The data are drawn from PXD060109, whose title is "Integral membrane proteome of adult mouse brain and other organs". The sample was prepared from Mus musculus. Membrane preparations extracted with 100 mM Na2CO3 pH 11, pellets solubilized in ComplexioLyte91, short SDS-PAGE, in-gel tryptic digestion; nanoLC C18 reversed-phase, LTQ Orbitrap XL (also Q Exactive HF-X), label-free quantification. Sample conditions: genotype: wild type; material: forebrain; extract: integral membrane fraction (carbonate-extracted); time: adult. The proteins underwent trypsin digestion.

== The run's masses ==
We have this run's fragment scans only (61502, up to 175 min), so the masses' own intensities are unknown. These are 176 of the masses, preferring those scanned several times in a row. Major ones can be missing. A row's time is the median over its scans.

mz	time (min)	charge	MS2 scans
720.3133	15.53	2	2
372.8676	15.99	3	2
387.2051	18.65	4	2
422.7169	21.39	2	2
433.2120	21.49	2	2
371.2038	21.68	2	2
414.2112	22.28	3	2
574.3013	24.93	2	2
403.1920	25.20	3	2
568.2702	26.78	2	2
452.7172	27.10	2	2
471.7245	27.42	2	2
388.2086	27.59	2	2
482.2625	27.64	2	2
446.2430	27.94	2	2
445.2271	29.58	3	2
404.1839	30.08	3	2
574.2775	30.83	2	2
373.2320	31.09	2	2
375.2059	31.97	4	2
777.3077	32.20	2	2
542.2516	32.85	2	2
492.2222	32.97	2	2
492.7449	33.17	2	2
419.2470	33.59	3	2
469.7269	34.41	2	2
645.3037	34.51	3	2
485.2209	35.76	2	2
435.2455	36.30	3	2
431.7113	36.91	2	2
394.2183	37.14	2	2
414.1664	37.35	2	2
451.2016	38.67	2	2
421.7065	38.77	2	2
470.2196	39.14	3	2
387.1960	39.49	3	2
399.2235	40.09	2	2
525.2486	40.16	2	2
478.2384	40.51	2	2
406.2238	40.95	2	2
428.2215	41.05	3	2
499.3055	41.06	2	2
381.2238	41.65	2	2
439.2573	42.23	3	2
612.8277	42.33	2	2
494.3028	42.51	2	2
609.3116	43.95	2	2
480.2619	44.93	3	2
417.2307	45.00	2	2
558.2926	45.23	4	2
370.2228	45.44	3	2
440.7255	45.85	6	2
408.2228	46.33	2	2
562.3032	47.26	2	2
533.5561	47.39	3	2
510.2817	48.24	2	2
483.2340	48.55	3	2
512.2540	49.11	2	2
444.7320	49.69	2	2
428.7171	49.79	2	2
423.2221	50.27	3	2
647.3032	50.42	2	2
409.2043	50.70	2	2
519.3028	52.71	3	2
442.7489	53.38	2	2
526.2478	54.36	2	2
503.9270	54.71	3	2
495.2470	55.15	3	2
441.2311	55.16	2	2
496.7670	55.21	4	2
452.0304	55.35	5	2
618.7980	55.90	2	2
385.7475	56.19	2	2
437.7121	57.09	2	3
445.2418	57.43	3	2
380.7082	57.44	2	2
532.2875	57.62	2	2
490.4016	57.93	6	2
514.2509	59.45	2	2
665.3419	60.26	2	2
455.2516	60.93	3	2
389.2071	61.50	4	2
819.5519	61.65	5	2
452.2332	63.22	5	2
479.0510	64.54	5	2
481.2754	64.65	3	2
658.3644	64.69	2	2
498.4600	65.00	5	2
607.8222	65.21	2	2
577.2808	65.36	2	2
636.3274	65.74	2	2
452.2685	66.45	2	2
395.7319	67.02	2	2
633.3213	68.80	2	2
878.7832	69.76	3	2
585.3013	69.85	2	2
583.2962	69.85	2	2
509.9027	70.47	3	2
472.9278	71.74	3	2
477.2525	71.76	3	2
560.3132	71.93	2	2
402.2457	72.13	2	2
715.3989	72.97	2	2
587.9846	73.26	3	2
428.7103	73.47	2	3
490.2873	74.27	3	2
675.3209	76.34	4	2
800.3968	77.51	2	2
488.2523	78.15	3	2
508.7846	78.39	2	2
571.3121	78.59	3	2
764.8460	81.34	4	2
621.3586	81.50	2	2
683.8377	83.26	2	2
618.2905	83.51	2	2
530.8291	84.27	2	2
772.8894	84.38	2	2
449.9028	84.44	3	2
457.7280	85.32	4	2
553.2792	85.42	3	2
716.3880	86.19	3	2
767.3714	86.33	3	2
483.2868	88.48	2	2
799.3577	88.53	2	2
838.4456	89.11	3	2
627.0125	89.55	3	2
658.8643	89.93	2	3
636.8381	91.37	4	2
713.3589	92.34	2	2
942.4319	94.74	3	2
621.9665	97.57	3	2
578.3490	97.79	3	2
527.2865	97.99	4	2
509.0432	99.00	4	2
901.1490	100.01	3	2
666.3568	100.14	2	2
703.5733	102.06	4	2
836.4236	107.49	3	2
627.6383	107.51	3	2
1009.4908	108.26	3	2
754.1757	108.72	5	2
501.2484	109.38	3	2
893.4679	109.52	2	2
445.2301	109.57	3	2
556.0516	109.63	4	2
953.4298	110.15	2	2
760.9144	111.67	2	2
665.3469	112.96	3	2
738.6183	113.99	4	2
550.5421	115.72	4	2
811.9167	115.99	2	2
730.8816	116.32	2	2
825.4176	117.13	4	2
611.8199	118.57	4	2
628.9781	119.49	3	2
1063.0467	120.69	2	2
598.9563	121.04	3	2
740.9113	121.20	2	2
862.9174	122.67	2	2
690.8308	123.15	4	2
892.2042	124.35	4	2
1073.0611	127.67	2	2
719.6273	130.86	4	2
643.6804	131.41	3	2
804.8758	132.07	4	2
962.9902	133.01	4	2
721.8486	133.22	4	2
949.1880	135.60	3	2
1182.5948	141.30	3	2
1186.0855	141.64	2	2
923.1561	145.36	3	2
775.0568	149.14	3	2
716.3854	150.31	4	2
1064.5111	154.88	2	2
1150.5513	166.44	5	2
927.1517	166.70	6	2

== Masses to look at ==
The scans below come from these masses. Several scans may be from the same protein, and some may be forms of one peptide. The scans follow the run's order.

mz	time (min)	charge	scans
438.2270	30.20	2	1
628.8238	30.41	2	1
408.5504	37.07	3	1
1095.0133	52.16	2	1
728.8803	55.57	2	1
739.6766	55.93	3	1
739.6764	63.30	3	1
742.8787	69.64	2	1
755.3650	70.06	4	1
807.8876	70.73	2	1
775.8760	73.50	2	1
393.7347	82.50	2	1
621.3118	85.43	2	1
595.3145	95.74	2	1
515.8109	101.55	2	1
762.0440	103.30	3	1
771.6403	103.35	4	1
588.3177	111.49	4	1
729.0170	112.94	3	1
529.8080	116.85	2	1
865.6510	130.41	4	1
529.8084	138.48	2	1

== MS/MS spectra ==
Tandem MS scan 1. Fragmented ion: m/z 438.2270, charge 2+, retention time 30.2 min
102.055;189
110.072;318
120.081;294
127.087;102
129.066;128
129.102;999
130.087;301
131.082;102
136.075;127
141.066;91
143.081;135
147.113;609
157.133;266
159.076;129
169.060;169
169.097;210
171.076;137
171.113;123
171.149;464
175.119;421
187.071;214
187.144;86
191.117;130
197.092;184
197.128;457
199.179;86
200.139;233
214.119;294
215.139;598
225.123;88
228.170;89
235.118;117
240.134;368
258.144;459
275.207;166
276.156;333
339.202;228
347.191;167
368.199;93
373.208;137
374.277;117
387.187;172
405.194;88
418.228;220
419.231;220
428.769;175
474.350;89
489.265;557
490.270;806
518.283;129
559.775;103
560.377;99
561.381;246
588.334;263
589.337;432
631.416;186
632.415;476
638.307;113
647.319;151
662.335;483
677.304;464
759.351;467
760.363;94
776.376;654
Proposed peptide: VNGSLET(+27.99)K
Certainty: very likely, 90%
Close rivals: n/a
Peak assignments:
mz,ion
147.113,y1
276.156,y2
405.194,y3
518.283,y4
662.335,y6
776.376,y7
214.119,b2
129.102,y1-H2O
130.087,y1-NH3
258.144,y2-H2O
387.187,y3-H2O
759.351,y7-NH3
197.092,b2-NH3
102.055,imm. E

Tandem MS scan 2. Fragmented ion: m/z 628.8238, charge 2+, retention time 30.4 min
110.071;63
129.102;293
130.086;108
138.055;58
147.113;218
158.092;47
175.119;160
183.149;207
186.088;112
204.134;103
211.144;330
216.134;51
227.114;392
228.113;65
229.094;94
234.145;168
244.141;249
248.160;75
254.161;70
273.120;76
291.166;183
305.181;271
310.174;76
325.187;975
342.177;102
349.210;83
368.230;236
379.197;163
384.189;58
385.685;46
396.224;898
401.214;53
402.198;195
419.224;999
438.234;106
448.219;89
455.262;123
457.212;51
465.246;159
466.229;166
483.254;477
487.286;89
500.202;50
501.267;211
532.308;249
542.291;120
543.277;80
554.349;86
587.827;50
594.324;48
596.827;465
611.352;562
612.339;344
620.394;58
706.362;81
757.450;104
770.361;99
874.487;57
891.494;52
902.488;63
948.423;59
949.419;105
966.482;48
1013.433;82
Proposed peptide: (+42.01)-M(+15.99)RPQQAPVSGK
Certainty: very likely, 90%
Close rivals: n/a
Peak assignments:
mz,ion
147.113,y1
204.134,y2
291.166,y3
487.286,y5
770.361,b6
385.685,b6++
966.482,b8
129.102,y1-H2O
130.086,y1-NH3
706.362,b6-CH4SO
902.488,b8-CH4SO
596.827,p-CH4SO++

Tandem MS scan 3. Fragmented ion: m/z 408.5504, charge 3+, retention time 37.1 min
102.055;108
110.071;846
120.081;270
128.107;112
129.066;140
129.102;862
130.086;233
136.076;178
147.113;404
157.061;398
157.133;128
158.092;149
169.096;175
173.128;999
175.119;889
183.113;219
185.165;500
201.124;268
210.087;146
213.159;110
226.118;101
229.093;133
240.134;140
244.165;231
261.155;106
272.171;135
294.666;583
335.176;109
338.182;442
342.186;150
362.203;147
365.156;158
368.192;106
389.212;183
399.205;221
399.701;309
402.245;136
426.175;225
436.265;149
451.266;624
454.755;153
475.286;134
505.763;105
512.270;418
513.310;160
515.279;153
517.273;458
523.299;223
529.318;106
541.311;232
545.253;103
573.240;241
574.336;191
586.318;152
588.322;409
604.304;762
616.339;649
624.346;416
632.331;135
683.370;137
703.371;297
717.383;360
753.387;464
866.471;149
Compared with scan 1, the neutral mass is about 348.19 Da heavier. Moved by the same mass: that scan's y2 to 624.346 (y4 here), y3 to 753.387 (y5 here), y4 to 866.471 (y6 here).
Proposed peptide: VNGSLETK(+57.02)YR
Certainty: very likely, 90%
Close rivals: n/a
Peak assignments:
mz,ion
175.119,y1
338.182,y2
523.299,y3
624.346,y4
753.387,y5
866.471,y6
505.763,y8++
158.092,y1-NH3
368.192,y5-H2O++
102.055,imm. E
136.076,imm. Y

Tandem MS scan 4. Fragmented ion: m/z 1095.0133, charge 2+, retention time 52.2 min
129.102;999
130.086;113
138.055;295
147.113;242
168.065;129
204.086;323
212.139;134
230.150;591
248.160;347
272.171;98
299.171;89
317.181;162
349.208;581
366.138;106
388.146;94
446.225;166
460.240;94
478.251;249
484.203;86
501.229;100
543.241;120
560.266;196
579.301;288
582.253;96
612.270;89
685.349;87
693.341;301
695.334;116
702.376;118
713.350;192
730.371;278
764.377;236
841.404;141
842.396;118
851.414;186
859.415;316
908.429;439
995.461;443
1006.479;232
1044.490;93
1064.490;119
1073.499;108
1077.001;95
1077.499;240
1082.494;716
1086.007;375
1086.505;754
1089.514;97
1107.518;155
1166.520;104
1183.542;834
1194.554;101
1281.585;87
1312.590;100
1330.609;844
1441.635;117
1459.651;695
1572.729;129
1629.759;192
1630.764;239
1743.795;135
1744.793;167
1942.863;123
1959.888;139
Proposed peptide: TKSENGLEFTSSGSANTETTK
Certainty: near certain, 99%
Close rivals: n/a
Peak assignments:
mz,ion
147.113,y1
248.160,y2
349.208,y3
478.251,y4
579.301,y5
693.341,y6
764.377,y7
851.414,y8
908.429,y9
995.461,y10
1082.494,y11
1183.542,y12
1330.609,y13
1459.651,y14
1572.729,y15
1629.759,y16
1743.795,y17
1959.888,y19
1044.490,y20++
230.150,b2
317.181,b3
446.225,b4
560.266,b5
730.371,b7
859.415,b8
1006.479,b9
1194.554,b11
1281.585,b12
129.102,y1-H2O
130.086,y1-NH3
460.240,y4-H2O
1064.490,y11-H2O
1166.520,y12-NH3
1312.590,y13-H2O
1441.635,y14-H2O
1942.863,y19-NH3
212.139,b2-H2O
299.171,b3-H2O
543.241,b5-NH3
713.350,b7-NH3
841.404,b8-H2O
1089.514,b10-H2O
702.376,a7
1086.007,p-H2O++
1086.505,p-NH3++
388.146,internal SENG
1630.764,y16 13C
1744.793,y17 13C

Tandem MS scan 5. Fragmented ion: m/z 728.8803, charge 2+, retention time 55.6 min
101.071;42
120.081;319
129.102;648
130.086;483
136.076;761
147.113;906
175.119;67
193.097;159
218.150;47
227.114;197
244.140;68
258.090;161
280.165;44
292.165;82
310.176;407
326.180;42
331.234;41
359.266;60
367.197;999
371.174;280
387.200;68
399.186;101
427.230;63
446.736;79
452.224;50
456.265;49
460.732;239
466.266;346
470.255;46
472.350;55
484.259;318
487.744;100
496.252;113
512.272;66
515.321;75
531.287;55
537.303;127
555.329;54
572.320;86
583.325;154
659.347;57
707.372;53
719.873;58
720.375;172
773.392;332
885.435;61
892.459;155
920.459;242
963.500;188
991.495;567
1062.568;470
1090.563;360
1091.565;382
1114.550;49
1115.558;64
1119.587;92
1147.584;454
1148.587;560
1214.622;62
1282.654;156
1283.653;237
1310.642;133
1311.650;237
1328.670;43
Proposed peptide: SRVTQSNFAVGYK
Certainty: near certain, 99%
Close rivals: n/a
Peak assignments:
mz,ion
147.113,y1
310.176,y2
367.197,y3
466.266,y4
537.303,y5
1114.550,y10
244.140,b2
572.320,b5
659.347,b6
773.392,b7
387.200,b7++
920.459,b8
460.732,b8++
991.495,b9
496.252,b9++
1090.563,b10
1147.584,b11
1310.642,b12
129.102,y1-H2O
130.086,y1-NH3
292.165,y2-H2O
227.114,b2-NH3
326.180,b3-NH3
427.230,b4-NH3
452.224,b8-NH3++
892.459,a8
963.500,a9
1062.568,a10
1119.587,a11
1282.654,a12
719.873,p-H2O++
101.071,imm. Q
120.081,imm. F
136.076,imm. Y
1091.565,b10 13C
1115.558,y10 13C
1148.587,b11 13C
1283.653,a12 13C

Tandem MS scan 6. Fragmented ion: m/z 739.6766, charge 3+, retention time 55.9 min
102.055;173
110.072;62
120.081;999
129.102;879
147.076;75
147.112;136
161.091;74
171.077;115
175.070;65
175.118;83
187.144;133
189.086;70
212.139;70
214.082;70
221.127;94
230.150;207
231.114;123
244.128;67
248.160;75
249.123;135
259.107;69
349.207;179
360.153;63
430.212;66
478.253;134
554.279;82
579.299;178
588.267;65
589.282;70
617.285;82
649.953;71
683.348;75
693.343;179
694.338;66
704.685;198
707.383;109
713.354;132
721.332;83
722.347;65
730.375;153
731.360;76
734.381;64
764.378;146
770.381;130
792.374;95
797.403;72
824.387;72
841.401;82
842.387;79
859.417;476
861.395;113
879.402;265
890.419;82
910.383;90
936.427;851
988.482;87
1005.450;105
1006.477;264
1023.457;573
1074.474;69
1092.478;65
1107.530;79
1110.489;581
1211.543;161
Against scan 4, this peptide measures about 28.00 Da heavier. Recurring here: that scan's b9, y1, y2, y3, y4, y5, y6 and y7. Moved by the same mass: that scan's y8 to 879.402, y9 to 936.427, y10 to 1023.457, y11 to 1110.489, y12 to 1211.543.
Proposed peptide: TKSENGLEFTSSGS(+27.99)ANTETTK
Certainty: very likely, 85%
Close rivals: n/a
Peak assignments:
mz,ion
147.112,y1
248.160,y2
349.207,y3
478.253,y4
579.299,y5
693.343,y6
764.378,y7
879.402,y8
936.427,y9
1023.457,y10
1110.489,y11
1211.543,y12
230.150,b2
617.285,b6
730.375,b7
859.417,b8
430.212,b8++
1006.477,b9
1107.530,b10
129.102,y1-H2O
231.114,y4-NH3++
861.395,y8-H2O
1005.450,y10-H2O
1092.478,y11-H2O
212.139,b2-H2O
713.354,b7-NH3
841.401,b8-H2O
842.387,b8-NH3
988.482,b9-H2O
147.076,internal SS-CO
161.091,internal TS-CO
171.077,internal TS-H2O
175.070,internal SS
189.086,internal TS
221.127,internal FT-CO
249.123,internal FT
102.055,imm. E
120.081,imm. F

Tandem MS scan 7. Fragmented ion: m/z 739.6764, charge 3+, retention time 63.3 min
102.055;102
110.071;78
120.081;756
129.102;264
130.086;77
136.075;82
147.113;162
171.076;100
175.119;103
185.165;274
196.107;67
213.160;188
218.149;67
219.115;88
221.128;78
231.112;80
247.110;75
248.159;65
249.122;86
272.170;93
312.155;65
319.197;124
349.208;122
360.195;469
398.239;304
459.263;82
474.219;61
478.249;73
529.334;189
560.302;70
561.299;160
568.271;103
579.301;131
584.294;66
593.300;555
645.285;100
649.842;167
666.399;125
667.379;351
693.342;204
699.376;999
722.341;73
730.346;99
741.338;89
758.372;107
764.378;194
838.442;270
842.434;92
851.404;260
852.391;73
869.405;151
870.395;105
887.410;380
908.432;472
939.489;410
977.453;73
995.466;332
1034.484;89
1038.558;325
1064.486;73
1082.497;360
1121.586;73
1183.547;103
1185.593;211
Proposed peptide: (+27.99)-TKSENGLEFTSSGSANTETTK
Certainty: toss-up, 45%
Close rivals: TKS(+27.99)ENGLEFTSSGSANTETTK (long shot, 30%); T(+27.99)KSENGLEFTSSGSANTETTK (long shot, 10%)
Peak assignments, assuming the first:
mz,ion
147.113,y1
248.159,y2
349.208,y3
478.249,y4
579.301,y5
693.342,y6
764.378,y7
851.404,y8
908.432,y9
995.466,y10
1082.497,y11
1183.547,y12
474.219,b4
645.285,b6
758.372,b7
887.410,b8
1034.484,b9
568.271,b10++
870.395,b17++
129.102,y1-H2O
130.086,y1-NH3
231.112,y4-NH3++
977.453,y10-H2O
1064.486,y11-H2O
741.338,b7-NH3
869.405,b8-H2O
102.055,a1
221.128,internal FT-CO
249.122,internal FT
120.081,imm. F

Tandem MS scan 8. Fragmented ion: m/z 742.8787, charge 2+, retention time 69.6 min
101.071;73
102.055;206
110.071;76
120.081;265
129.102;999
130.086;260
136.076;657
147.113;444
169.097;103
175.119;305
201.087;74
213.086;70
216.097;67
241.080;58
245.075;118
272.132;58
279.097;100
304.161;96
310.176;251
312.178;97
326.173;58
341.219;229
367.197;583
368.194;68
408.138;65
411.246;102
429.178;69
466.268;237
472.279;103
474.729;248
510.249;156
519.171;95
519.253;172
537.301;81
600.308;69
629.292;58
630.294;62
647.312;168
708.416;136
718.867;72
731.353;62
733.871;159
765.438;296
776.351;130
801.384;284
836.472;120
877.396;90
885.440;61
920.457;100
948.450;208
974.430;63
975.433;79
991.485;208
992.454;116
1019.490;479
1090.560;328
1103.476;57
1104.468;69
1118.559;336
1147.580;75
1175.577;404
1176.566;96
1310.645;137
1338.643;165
Compared with scan 5, this peptide measures about 28.00 Da heavier. Recurring here: scan 5's y1, y2, y3, y4 and y5. Moved by the same mass, divided by the ion's charge: that scan's b2 to 272.132, b5 to 600.308, b7 to 801.384, b8 to 948.450, b8++ to 474.729.
Proposed peptide: S(+27.99)RVTQSNFAVGYK
Certainty: toss-up, 55%
Close rivals: (+27.99)-SRVTQSNFAVGYK (long shot, 20%); SRVT(+27.99)QSNFAVGYK (long shot, 5%)
Peak assignments, assuming the first:
mz,ion
147.113,y1
310.176,y2
367.197,y3
466.268,y4
537.301,y5
885.440,y8
272.132,b2
600.308,b5
801.384,b7
948.450,b8
474.729,b8++
1019.490,b9
510.249,b9++
1118.559,b10
1175.577,b11
1338.643,b12
129.102,y1-H2O
130.086,y1-NH3
920.457,a8
1090.560,a10
1147.580,a11
1310.645,a12
733.871,p-H2O++
216.097,internal QS
101.071,imm. Q
120.081,imm. F
136.076,imm. Y

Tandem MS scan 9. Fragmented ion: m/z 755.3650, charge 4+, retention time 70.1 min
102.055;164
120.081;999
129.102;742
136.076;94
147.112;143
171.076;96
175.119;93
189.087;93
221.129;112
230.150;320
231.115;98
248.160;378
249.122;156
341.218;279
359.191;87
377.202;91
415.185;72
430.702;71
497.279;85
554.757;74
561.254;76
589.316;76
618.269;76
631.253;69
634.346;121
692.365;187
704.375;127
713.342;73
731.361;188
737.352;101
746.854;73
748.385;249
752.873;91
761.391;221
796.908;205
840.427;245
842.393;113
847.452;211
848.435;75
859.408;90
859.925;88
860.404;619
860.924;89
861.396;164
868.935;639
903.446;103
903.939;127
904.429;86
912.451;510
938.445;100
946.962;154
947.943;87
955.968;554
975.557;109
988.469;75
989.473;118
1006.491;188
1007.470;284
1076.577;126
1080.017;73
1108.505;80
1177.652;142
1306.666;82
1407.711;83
Against scan 4, the neutral mass is about 829.42 Da heavier. The peaks in common include that scan's b2, y1 and y2.
Proposed peptide: TKSEN(+0.98)GLEFTSSGSANTETTKVNGSLETK
Certainty: very likely, 95%
Close rivals: n/a
Peak assignments:
mz,ion
147.112,y1
248.160,y2
377.202,y3
634.346,y6
748.385,y7
847.452,y8
975.557,y9
1076.577,y10
1177.652,y11
589.316,y11++
1306.666,y12
1407.711,y13
704.375,y13++
761.391,y14++
796.908,y15++
840.427,y16++
868.935,y17++
912.451,y18++
955.968,y19++
1006.491,y20++
1080.017,y21++
230.150,b2
561.254,b5
618.269,b6
731.361,b7
860.404,b8
430.702,b8++
1007.470,b9
1108.505,b10
554.757,b10++
129.102,y1-H2O
359.191,y3-H2O
752.873,y14-NH3++
859.925,y17-H2O++
903.446,y18-H2O++
903.939,y18-NH3++
946.962,y19-H2O++
713.342,b7-H2O
842.393,b8-H2O
989.473,b9-H2O
171.076,internal TS-H2O
189.087,internal TS
221.129,internal FT-CO
231.115,internal FT-H2O
249.122,internal FT
415.185,internal EN(+0.98)GL
102.055,imm. E
120.081,imm. F

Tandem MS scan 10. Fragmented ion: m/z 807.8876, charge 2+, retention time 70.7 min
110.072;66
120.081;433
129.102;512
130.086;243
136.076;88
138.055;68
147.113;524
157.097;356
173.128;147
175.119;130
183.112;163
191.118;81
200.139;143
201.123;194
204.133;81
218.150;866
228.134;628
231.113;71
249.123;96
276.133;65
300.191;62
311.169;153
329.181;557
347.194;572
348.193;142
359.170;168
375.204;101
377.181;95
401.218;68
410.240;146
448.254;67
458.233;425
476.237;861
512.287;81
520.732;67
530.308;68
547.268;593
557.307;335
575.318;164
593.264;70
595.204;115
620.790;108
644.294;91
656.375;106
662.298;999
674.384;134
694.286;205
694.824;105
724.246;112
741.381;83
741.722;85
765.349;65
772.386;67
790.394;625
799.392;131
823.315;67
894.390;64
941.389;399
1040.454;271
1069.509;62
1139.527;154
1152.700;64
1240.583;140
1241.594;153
Proposed peptide: VGAFTVVC(+47.98)KDAEEAK
Certainty: very likely, 90%
Close rivals: n/a
Peak assignments:
mz,ion
147.113,y1
218.150,y2
347.194,y3
476.237,y4
547.268,y5
662.298,y6
790.394,y7
941.389,y8
1040.454,y9
520.732,y9++
1240.583,y11
620.790,y11++
157.097,b2
228.134,b3
375.204,b4
575.318,b6
674.384,b7
1139.527,b11
130.086,y1-NH3
201.123,y2-NH3
329.181,y3-H2O
644.294,y6-H2O
772.386,y7-H2O
458.233,b5-H2O
557.307,b6-H2O
656.375,b7-H2O
129.102,a2
200.139,a3
231.113,internal FT-H2O
249.123,internal FT
276.133,internal GAF
300.191,internal TVV
348.193,internal FTV
377.181,internal GAFT
120.081,imm. F
1241.594,y11 13C

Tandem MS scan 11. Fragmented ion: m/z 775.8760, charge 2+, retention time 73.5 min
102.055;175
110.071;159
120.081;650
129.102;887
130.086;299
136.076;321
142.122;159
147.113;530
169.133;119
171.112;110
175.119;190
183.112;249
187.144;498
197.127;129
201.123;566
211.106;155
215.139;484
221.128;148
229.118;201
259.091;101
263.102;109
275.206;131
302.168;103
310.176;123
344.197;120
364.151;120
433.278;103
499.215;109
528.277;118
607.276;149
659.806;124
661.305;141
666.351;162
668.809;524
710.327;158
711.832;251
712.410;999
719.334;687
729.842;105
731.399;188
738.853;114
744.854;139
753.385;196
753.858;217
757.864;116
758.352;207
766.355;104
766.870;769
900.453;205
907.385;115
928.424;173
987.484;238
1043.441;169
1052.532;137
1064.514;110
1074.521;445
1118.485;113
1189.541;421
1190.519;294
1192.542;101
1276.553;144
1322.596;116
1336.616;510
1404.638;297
Proposed peptide: LTFDSSFSPNTGKK + a sodium ion in place of a proton (+21.982 Da) (site open)
Certainty: very likely, 90%
Close rivals: n/a
Peak assignments:
mz,ion
147.113,y1
275.206,y2
433.278,y4
731.399,y7
1052.532,y10
1189.541,y11
1336.616,y12
668.809,y12++
719.334,y13++
215.139,b2
499.215,b4
907.385,b8
1118.485,b10
1276.553,b12
1404.638,b13
129.102,y1-H2O
130.086,y1-NH3
659.806,y12-H2O++
710.327,y13-H2O++
197.127,b2-H2O
344.197,b3-H2O
187.144,a2
766.870,p-H2O++
120.081,imm. F

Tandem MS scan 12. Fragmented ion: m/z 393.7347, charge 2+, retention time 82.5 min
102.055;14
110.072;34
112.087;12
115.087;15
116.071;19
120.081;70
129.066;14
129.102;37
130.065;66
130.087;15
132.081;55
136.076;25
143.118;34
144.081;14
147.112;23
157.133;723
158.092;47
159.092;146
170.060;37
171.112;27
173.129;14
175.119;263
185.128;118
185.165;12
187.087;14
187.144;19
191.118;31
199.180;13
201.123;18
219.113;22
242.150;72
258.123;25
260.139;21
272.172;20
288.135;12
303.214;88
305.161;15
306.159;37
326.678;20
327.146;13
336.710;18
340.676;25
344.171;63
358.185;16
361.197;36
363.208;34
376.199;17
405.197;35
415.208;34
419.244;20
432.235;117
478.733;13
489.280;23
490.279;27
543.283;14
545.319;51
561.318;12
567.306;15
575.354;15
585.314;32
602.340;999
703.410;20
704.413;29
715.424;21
Proposed peptide: AIGLAWR
Certainty: near certain, 99%
Close rivals: n/a
Peak assignments:
mz,ion
175.119,y1
361.197,y2
432.235,y3
545.319,y4
602.340,y5
715.424,y6
185.128,b2
242.150,b3
158.092,y1-NH3
344.171,y2-NH3
415.208,y3-NH3
585.314,y5-NH3
157.133,a2
143.118,internal IG-CO
171.112,internal IG
258.123,internal AW
112.087,imm. R-NH3
159.092,imm. W

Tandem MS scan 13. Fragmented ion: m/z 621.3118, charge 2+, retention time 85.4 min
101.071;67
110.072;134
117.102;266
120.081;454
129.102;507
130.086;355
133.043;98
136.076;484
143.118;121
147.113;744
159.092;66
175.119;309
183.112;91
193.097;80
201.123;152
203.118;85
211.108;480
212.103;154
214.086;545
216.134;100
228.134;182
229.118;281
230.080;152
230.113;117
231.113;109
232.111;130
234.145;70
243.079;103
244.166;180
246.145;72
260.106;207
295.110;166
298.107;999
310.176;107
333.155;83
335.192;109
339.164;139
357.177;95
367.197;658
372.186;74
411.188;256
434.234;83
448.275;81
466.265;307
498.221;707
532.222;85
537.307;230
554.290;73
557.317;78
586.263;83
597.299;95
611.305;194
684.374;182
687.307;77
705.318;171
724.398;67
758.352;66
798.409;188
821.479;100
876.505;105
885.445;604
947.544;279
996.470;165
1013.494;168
Relative to scan 5, this peptide measures about 215.14 Da lighter. The peaks in common include scan 5's y1, y2, y3, y4 and y5. Shifted by that mass: scan 5's b5 to 357.177 (b3 here), b8 to 705.318 (b6 here).
Proposed peptide: (+27.99)-VTQSNFAVGYK
Certainty: very likely, 85%
Close rivals: n/a
Peak assignments:
mz,ion
147.113,y1
310.176,y2
367.197,y3
466.265,y4
537.307,y5
684.374,y6
798.409,y7
885.445,y8
1013.494,y9
229.118,b2
357.177,b3
705.318,b6
129.102,y1-H2O
130.086,y1-NH3
996.470,y9-NH3
211.108,b2-H2O
339.164,b3-H2O
687.307,b6-H2O
758.352,b7-H2O
201.123,a2
212.103,internal TQ-H2O
228.134,internal AVG
230.113,internal TQ
333.155,internal NFA
101.071,imm. Q
120.081,imm. F
136.076,imm. Y

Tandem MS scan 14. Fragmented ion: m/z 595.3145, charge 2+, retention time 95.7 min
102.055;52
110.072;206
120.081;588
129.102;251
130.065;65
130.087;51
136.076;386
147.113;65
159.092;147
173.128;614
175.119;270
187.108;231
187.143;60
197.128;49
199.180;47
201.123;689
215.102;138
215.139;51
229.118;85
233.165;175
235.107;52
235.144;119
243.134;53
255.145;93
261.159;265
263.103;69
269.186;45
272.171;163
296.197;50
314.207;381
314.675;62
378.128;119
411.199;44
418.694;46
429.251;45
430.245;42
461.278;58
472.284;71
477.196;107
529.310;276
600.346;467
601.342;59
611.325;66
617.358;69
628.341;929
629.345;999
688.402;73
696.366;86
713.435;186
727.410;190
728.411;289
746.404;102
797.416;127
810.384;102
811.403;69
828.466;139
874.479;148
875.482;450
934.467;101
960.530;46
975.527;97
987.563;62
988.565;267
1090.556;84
Proposed peptide: VDFDIAGPSIR
Certainty: near certain, 99%
Close rivals: n/a
Peak assignments:
mz,ion
175.119,y1
472.284,y4
529.310,y5
600.346,y6
713.435,y7
828.466,y8
975.527,y9
1090.556,y10
215.102,b2
477.196,b4
187.108,a2
378.128,internal DFD
120.081,imm. F

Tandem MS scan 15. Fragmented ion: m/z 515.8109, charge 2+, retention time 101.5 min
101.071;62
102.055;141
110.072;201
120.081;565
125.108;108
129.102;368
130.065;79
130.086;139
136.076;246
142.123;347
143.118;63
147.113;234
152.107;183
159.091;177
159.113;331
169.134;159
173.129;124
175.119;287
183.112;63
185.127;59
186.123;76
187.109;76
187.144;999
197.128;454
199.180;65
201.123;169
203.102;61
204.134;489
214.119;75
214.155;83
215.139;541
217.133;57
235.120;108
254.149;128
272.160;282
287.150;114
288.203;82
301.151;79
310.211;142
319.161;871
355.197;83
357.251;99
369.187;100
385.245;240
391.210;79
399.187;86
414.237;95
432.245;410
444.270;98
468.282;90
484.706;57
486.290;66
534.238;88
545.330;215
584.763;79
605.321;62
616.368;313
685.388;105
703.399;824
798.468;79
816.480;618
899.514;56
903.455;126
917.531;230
Proposed peptide: LTLSALLDGK
Certainty: toss-up, 50%
Close rivals: LTLSALIDGK (toss-up, 50%)
Peak assignments, assuming the first:
mz,ion
147.113,y1
204.134,y2
319.161,y3
432.245,y4
545.330,y5
616.368,y6
703.399,y7
816.480,y8
917.531,y9
215.139,b2
486.290,b5
129.102,y1-H2O
130.086,y1-NH3
186.123,y2-H2O
187.109,y2-NH3
301.151,y3-H2O
414.237,y4-H2O
685.388,y7-H2O
798.468,y8-H2O
899.514,y9-H2O
197.128,b2-H2O
310.211,b3-H2O
468.282,b5-H2O
187.144,a2
173.129,internal LS-CO
183.112,internal LS-H2O
185.127,internal AL
201.123,internal LS
254.149,internal LSA-H2O
272.160,internal LSA
385.245,internal LSAL

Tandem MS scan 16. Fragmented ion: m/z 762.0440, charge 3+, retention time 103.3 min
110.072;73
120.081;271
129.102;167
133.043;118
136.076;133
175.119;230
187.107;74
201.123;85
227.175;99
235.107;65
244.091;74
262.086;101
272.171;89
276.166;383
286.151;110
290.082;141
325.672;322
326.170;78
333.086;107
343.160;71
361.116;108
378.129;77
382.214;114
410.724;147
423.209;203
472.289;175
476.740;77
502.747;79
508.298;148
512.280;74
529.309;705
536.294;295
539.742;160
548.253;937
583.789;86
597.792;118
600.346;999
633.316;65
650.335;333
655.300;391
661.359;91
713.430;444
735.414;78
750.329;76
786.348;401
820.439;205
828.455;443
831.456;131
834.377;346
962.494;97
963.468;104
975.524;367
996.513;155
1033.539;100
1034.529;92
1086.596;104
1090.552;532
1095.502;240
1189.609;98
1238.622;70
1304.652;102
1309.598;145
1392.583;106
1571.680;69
Compared with scan 14, this peptide measures about 1094.50 Da heavier. Shared peaks include scan 14's y1, y4, y5, y6, y7, y8, y9 and y10. Shifted by that mass: scan 14's b2 to 1309.598 (b11 here), b4 to 1571.680 (b13 here).
Proposed peptide: REHINLGC(+57.02)DVDFDIAGPSIR
Certainty: near certain, 99%
Close rivals: n/a
Peak assignments:
mz,ion
175.119,y1
472.289,y4
529.309,y5
600.346,y6
713.430,y7
828.455,y8
975.524,y9
1090.552,y10
1189.609,y11
1304.652,y12
286.151,b2
423.209,b3
536.294,b4
650.335,b5
325.672,b5++
382.214,b6++
820.439,b7
410.724,b7++
1095.502,b9
548.253,b9++
597.792,b10++
1309.598,b11
655.300,b11++
1571.680,b13
786.348,b13++
512.280,y5-NH3
633.316,b5-NH3
539.742,b9-NH3++
834.377,b14-NH3++
508.298,a4
201.123,internal SI
333.086,internal GC(+57.02)D
378.129,internal DFD
110.072,imm. H
120.081,imm. F
133.043,imm. C(cam)

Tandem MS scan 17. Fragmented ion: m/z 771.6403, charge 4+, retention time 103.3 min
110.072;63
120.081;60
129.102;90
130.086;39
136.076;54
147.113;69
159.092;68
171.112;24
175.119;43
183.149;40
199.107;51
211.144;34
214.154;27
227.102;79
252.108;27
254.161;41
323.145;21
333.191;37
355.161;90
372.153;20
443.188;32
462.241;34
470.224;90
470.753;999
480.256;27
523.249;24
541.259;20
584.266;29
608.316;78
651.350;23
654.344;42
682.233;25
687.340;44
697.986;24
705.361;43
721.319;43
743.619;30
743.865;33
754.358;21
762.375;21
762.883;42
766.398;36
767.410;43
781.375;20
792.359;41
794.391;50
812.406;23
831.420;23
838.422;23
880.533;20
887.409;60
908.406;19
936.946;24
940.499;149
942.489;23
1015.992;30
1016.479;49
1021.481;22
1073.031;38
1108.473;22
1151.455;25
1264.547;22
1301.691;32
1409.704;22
Proposed peptide: IPEQSVLLLHAC(+47.98)AHNPTGVDPRPEQWK
Certainty: long shot, 35%
Close rivals: n/a
Peak assignments:
mz,ion
147.113,y1
333.191,y2
687.340,y5
940.499,y7
470.753,y7++
1409.704,y12
705.361,y12++
762.375,y13++
211.144,b2
654.344,b6
129.102,y1-H2O
130.086,y1-NH3
462.241,y7-NH3++
183.149,a2
171.112,internal PT-CO
199.107,internal PT
227.102,internal PE
252.108,internal HN
254.161,internal PR
323.145,internal AHN
355.161,internal PEQ
470.224,internal PTGVD
480.256,internal PRPE
541.259,internal PEQSV
608.316,internal PRPEQ
794.391,internal PRPEQW
110.072,imm. H
159.092,imm. W

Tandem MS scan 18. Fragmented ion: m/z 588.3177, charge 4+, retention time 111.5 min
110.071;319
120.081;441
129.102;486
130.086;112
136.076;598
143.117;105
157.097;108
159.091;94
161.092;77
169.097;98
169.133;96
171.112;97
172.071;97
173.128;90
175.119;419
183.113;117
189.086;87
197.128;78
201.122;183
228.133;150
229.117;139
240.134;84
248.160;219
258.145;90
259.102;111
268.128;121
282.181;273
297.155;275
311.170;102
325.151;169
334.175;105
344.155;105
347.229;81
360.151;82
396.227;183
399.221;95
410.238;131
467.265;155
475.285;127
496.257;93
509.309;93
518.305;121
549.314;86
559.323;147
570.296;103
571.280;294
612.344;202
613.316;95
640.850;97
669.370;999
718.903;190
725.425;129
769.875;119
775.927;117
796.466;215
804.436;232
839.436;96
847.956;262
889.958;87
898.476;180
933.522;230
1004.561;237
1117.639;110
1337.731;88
Proposed peptide: ISVAGVT(+27.99)SGNVGYLAHAIHQVTK
Certainty: long shot, 25%
Close rivals: (+27.99)-ISVAGVTSGNVGYLAHAIHQVTK (long shot, 5%)
Peak assignments, assuming the first:
mz,ion
248.160,y2
347.229,y3
475.285,y4
612.344,y5
725.425,y6
796.466,y7
933.522,y8
467.265,y8++
1004.561,y9
1117.639,y10
559.323,y10++
640.850,y11++
1337.731,y12
669.370,y12++
718.903,y13++
775.927,y14++
804.436,y15++
847.956,y16++
201.122,b2
129.102,y1-H2O
130.086,y1-NH3
839.436,y16-NH3++
183.113,b2-H2O
282.181,b3-H2O
410.238,b5-H2O
509.309,b6-H2O
173.128,a2
143.117,internal VA-CO
157.097,internal GV
171.112,internal VA
172.071,internal GN
228.133,internal QV
229.117,internal VT(+27.99)
240.134,internal SVA-H2O
258.145,internal SVA
259.102,internal SGN
334.175,internal GYL
110.071,imm. H
136.076,imm. Y

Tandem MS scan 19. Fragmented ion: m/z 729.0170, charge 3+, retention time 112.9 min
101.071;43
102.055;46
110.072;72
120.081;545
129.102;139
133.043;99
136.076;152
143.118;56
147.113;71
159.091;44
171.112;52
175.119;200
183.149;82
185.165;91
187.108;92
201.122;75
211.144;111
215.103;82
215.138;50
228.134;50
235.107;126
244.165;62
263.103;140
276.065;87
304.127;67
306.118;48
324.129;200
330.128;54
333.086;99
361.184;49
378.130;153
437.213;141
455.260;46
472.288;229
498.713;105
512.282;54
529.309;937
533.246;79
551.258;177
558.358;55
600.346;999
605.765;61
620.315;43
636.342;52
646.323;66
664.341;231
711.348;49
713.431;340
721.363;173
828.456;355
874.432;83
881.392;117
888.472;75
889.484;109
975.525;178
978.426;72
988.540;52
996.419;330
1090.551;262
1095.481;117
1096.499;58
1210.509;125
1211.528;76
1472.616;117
Proposed peptide: EH(+57.02)INLGC(+57.02)DVDFDIAGPSIR
Certainty: toss-up, 40%
Close rivals: (+57.02)-EHINLGC(+57.02)DVDFDIAGPSIR (long shot, 20%); E(+57.02)HINLGC(+57.02)DVDFDIAGPSIR (long shot, 15%)
Peak assignments, assuming the first:
mz,ion
175.119,y1
472.288,y4
529.309,y5
600.346,y6
713.431,y7
828.456,y8
975.525,y9
1090.551,y10
324.129,b2
437.213,b3
551.258,b4
664.341,b5
721.363,b6
361.184,b6++
881.392,b7
996.419,b8
498.713,b8++
1095.481,b9
1210.509,b10
605.765,b10++
1472.616,b12
455.260,y4-NH3
228.134,y4-NH3++
512.282,y5-NH3
306.118,b2-H2O
533.246,b4-H2O
102.055,a1
636.342,a5
143.118,internal LG-CO
171.112,internal LG
187.108,internal DV-CO
201.122,internal SI
215.103,internal DV
235.107,internal DF-CO
263.103,internal DF
276.065,internal C(+57.02)D
330.128,internal DVD
333.086,internal GC(+57.02)D
378.130,internal DFD
110.072,imm. H
120.081,imm. F
133.043,imm. C(cam)

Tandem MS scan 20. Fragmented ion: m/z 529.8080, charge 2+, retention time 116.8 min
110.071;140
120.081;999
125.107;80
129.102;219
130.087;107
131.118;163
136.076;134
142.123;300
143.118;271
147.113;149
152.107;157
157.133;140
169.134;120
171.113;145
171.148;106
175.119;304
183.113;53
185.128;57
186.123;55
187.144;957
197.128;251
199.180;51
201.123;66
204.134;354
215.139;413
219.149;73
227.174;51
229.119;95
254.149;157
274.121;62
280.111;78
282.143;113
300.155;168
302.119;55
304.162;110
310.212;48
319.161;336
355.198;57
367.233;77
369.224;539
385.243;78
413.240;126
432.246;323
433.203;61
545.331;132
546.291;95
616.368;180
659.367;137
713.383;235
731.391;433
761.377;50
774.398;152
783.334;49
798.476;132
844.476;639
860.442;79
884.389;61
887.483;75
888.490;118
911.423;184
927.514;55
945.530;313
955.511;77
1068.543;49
Proposed peptide: LTLS(+27.99)ALLDGK
Certainty: toss-up, 45%
Close rivals: LTLS(+27.99)ALIDGK (toss-up, 45%)
Peak assignments, assuming the first:
mz,ion
147.113,y1
204.134,y2
319.161,y3
432.246,y4
545.331,y5
616.368,y6
731.391,y7
844.476,y8
945.530,y9
215.139,b2
129.102,y1-H2O
130.087,y1-NH3
186.123,y2-H2O
713.383,y7-H2O
927.514,y9-H2O
197.128,b2-H2O
310.212,b3-H2O
187.144,a2
157.133,internal AL-CO
185.128,internal AL
199.180,internal LL-CO
201.123,internal LS(+27.99)-CO
227.174,internal LL
229.119,internal LS(+27.99)
282.143,internal LS(+27.99)A-H2O
300.155,internal LS(+27.99)A
413.240,internal LS(+27.99)AL

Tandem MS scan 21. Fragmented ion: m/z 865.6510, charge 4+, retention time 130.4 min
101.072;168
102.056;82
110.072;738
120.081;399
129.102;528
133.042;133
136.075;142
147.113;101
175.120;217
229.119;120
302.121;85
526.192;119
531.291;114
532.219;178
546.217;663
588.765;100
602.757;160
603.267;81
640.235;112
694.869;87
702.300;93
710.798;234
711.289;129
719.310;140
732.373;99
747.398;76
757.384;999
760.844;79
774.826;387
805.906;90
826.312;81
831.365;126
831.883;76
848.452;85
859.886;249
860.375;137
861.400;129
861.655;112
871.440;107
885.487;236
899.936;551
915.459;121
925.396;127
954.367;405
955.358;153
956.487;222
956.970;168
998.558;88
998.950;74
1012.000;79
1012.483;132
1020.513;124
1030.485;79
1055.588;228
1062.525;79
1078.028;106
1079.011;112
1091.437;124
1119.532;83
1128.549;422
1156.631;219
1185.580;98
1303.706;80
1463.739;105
Proposed peptide: (+27.99)-EGSSHNWQHITDQIGMFC(+57.02)FTGLKPEQVER
Certainty: toss-up, 60%
Close rivals: EGS(+27.99)SHNWQHITDQIGMFC(+57.02)FTGLKPEQVER (long shot, 15%); EGSS(+27.99)HNWQHITDQIGMFC(+57.02)FTGLKPEQVER (long shot, 10%)
Peak assignments, assuming the first:
mz,ion
175.120,y1
531.291,y4
757.384,y6
885.487,y7
998.558,y8
1055.588,y9
1156.631,y10
1303.706,y11
1463.739,y12
732.373,y12++
805.906,y13++
871.440,y14++
899.936,y15++
956.487,y16++
1020.513,y17++
1078.028,y18++
1128.549,y19++
526.192,b5
640.235,b6
826.312,b7
954.367,b8
1091.437,b9
546.217,b9++
602.757,b10++
710.798,b12++
774.826,b13++
831.365,b14++
859.886,b15++
925.396,b16++
998.950,b17++
1012.000,y17-NH3++
1119.532,y19-H2O++
861.400,p-NH3++++
229.119,internal VE
101.072,imm. Q
102.056,imm. E
110.072,imm. H
120.081,imm. F
133.042,imm. C(cam)
861.655,p-NH3++++ 13C

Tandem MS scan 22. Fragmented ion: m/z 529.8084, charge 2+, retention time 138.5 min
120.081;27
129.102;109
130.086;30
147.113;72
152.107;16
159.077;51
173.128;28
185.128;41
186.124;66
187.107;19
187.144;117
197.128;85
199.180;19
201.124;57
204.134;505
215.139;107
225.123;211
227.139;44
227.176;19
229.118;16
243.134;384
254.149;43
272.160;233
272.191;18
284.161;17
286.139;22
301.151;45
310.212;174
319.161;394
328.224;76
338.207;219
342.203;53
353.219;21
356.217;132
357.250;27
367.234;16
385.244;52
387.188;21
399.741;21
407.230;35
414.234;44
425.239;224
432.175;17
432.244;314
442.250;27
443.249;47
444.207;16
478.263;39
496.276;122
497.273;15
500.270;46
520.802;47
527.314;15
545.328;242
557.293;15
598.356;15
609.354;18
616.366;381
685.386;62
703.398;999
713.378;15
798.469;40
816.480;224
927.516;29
Proposed peptide: (+27.99)-LTLSALLDGK
Certainty: toss-up, 40%
Close rivals: (+27.99)-LTLSALIDGK (toss-up, 40%); LT(+27.99)LSALLDGK (long shot, 5%)
Peak assignments, assuming the first:
mz,ion
147.113,y1
204.134,y2
319.161,y3
432.244,y4
545.328,y5
616.366,y6
703.398,y7
816.480,y8
243.134,b2
356.217,b3
443.249,b4
129.102,y1-H2O
130.086,y1-NH3
186.124,y2-H2O
187.107,y2-NH3
301.151,y3-H2O
414.234,y4-H2O
527.314,y5-H2O
598.356,y6-H2O
685.386,y7-H2O
798.469,y8-H2O
399.741,y8-H2O++
225.123,b2-H2O
338.207,b3-H2O
425.239,b4-H2O
496.276,b5-H2O
609.354,b6-H2O
215.139,a2
328.224,a3
520.802,p-H2O++
159.077,internal SA
173.128,internal LS-CO
185.128,internal AL
199.180,internal LL-CO
201.124,internal LS
227.176,internal LL
229.118,internal LD
254.149,internal LSA-H2O
272.160,internal LSA
286.139,internal LDG
342.203,internal LLD
385.244,internal LSAL

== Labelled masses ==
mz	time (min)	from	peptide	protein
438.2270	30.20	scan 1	VNGSLET(+27.99)K	Vdac1
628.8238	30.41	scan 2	(+42.01)-M(+15.99)RPQQAPVSGK	Golga7
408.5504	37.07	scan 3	VNGSLETK(+57.02)YR	Vdac1
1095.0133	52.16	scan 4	TKSENGLEFTSSGSANTETTK	Vdac1
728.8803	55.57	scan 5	SRVTQSNFAVGYK	Vdac1
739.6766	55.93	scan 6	TKSENGLEFTSSGS(+27.99)ANTETTK	Vdac1
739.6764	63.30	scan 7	(+27.99)-TKSENGLEFTSSGSANTETTK (site uncertain)	Vdac1
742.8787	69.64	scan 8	S(+27.99)RVTQSNFAVGYK (uncertain)	Vdac1, if the peptide is right
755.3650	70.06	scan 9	TKSEN(+0.98)GLEFTSSGSANTETTKVNGSLETK	Vdac1
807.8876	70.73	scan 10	VGAFTVVC(+47.98)KDAEEAK	Got2
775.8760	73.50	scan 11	LTFDSSFSPNTGKK with a sodium ion in place of a proton (+21.982 Da); the site is not settled	Vdac1
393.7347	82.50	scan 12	AIGLAWR	Ptprj
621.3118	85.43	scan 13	(+27.99)-VTQSNFAVGYK	Vdac1
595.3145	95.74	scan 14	VDFDIAGPSIR	Vdac1
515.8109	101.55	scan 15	LTLSALLDGK (I or L uncertain)	Vdac1 (or a close relative)
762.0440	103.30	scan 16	REHINLGC(+57.02)DVDFDIAGPSIR	Vdac1
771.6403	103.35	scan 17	IPEQSVLLLHAC(+47.98)AHNPTGVDPRPEQWK (only a guess)	Got2, if the peptide is right
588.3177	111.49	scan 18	ISVAGVT(+27.99)SGNVGYLAHAIHQVTK (only a guess)	Got2, if the peptide is right
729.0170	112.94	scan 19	EH(+57.02)INLGC(+57.02)DVDFDIAGPSIR (only a guess)	Vdac1, if the peptide is right
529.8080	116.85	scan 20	LTLS(+27.99)ALLDGK (I or L uncertain)	Vdac1 (or a close relative)
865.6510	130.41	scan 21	(+27.99)-EGSSHNWQHITDQIGMFC(+57.02)FTGLKPEQVER (site uncertain)	Got2
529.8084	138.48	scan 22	(+27.99)-LTLSALLDGK (site uncertain)	Vdac1 (or a close relative)

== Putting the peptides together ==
- Scans 1, 3, 4, 5, 6, 7, 9, 11, 13, 14, 15, 16, 20 and 22: 10 peptides of Non-selective voltage-gated ion channel VDAC1 (Vdac1, Q60932). These scans cover residues 46-76, 110-123, 133-152, 175-187 and 270-279 of its 296 residues. 1 of the peptides could also come from a close relative. Scans 8 and 19 may belong here too.
- Scans 10 and 21: 2 peptides of Aspartate aminotransferase, mitochondrial (Got2, P05202). These scans cover residues 288-302 and 365-393 of its 430 residues. Scans 17 and 18 may belong here too.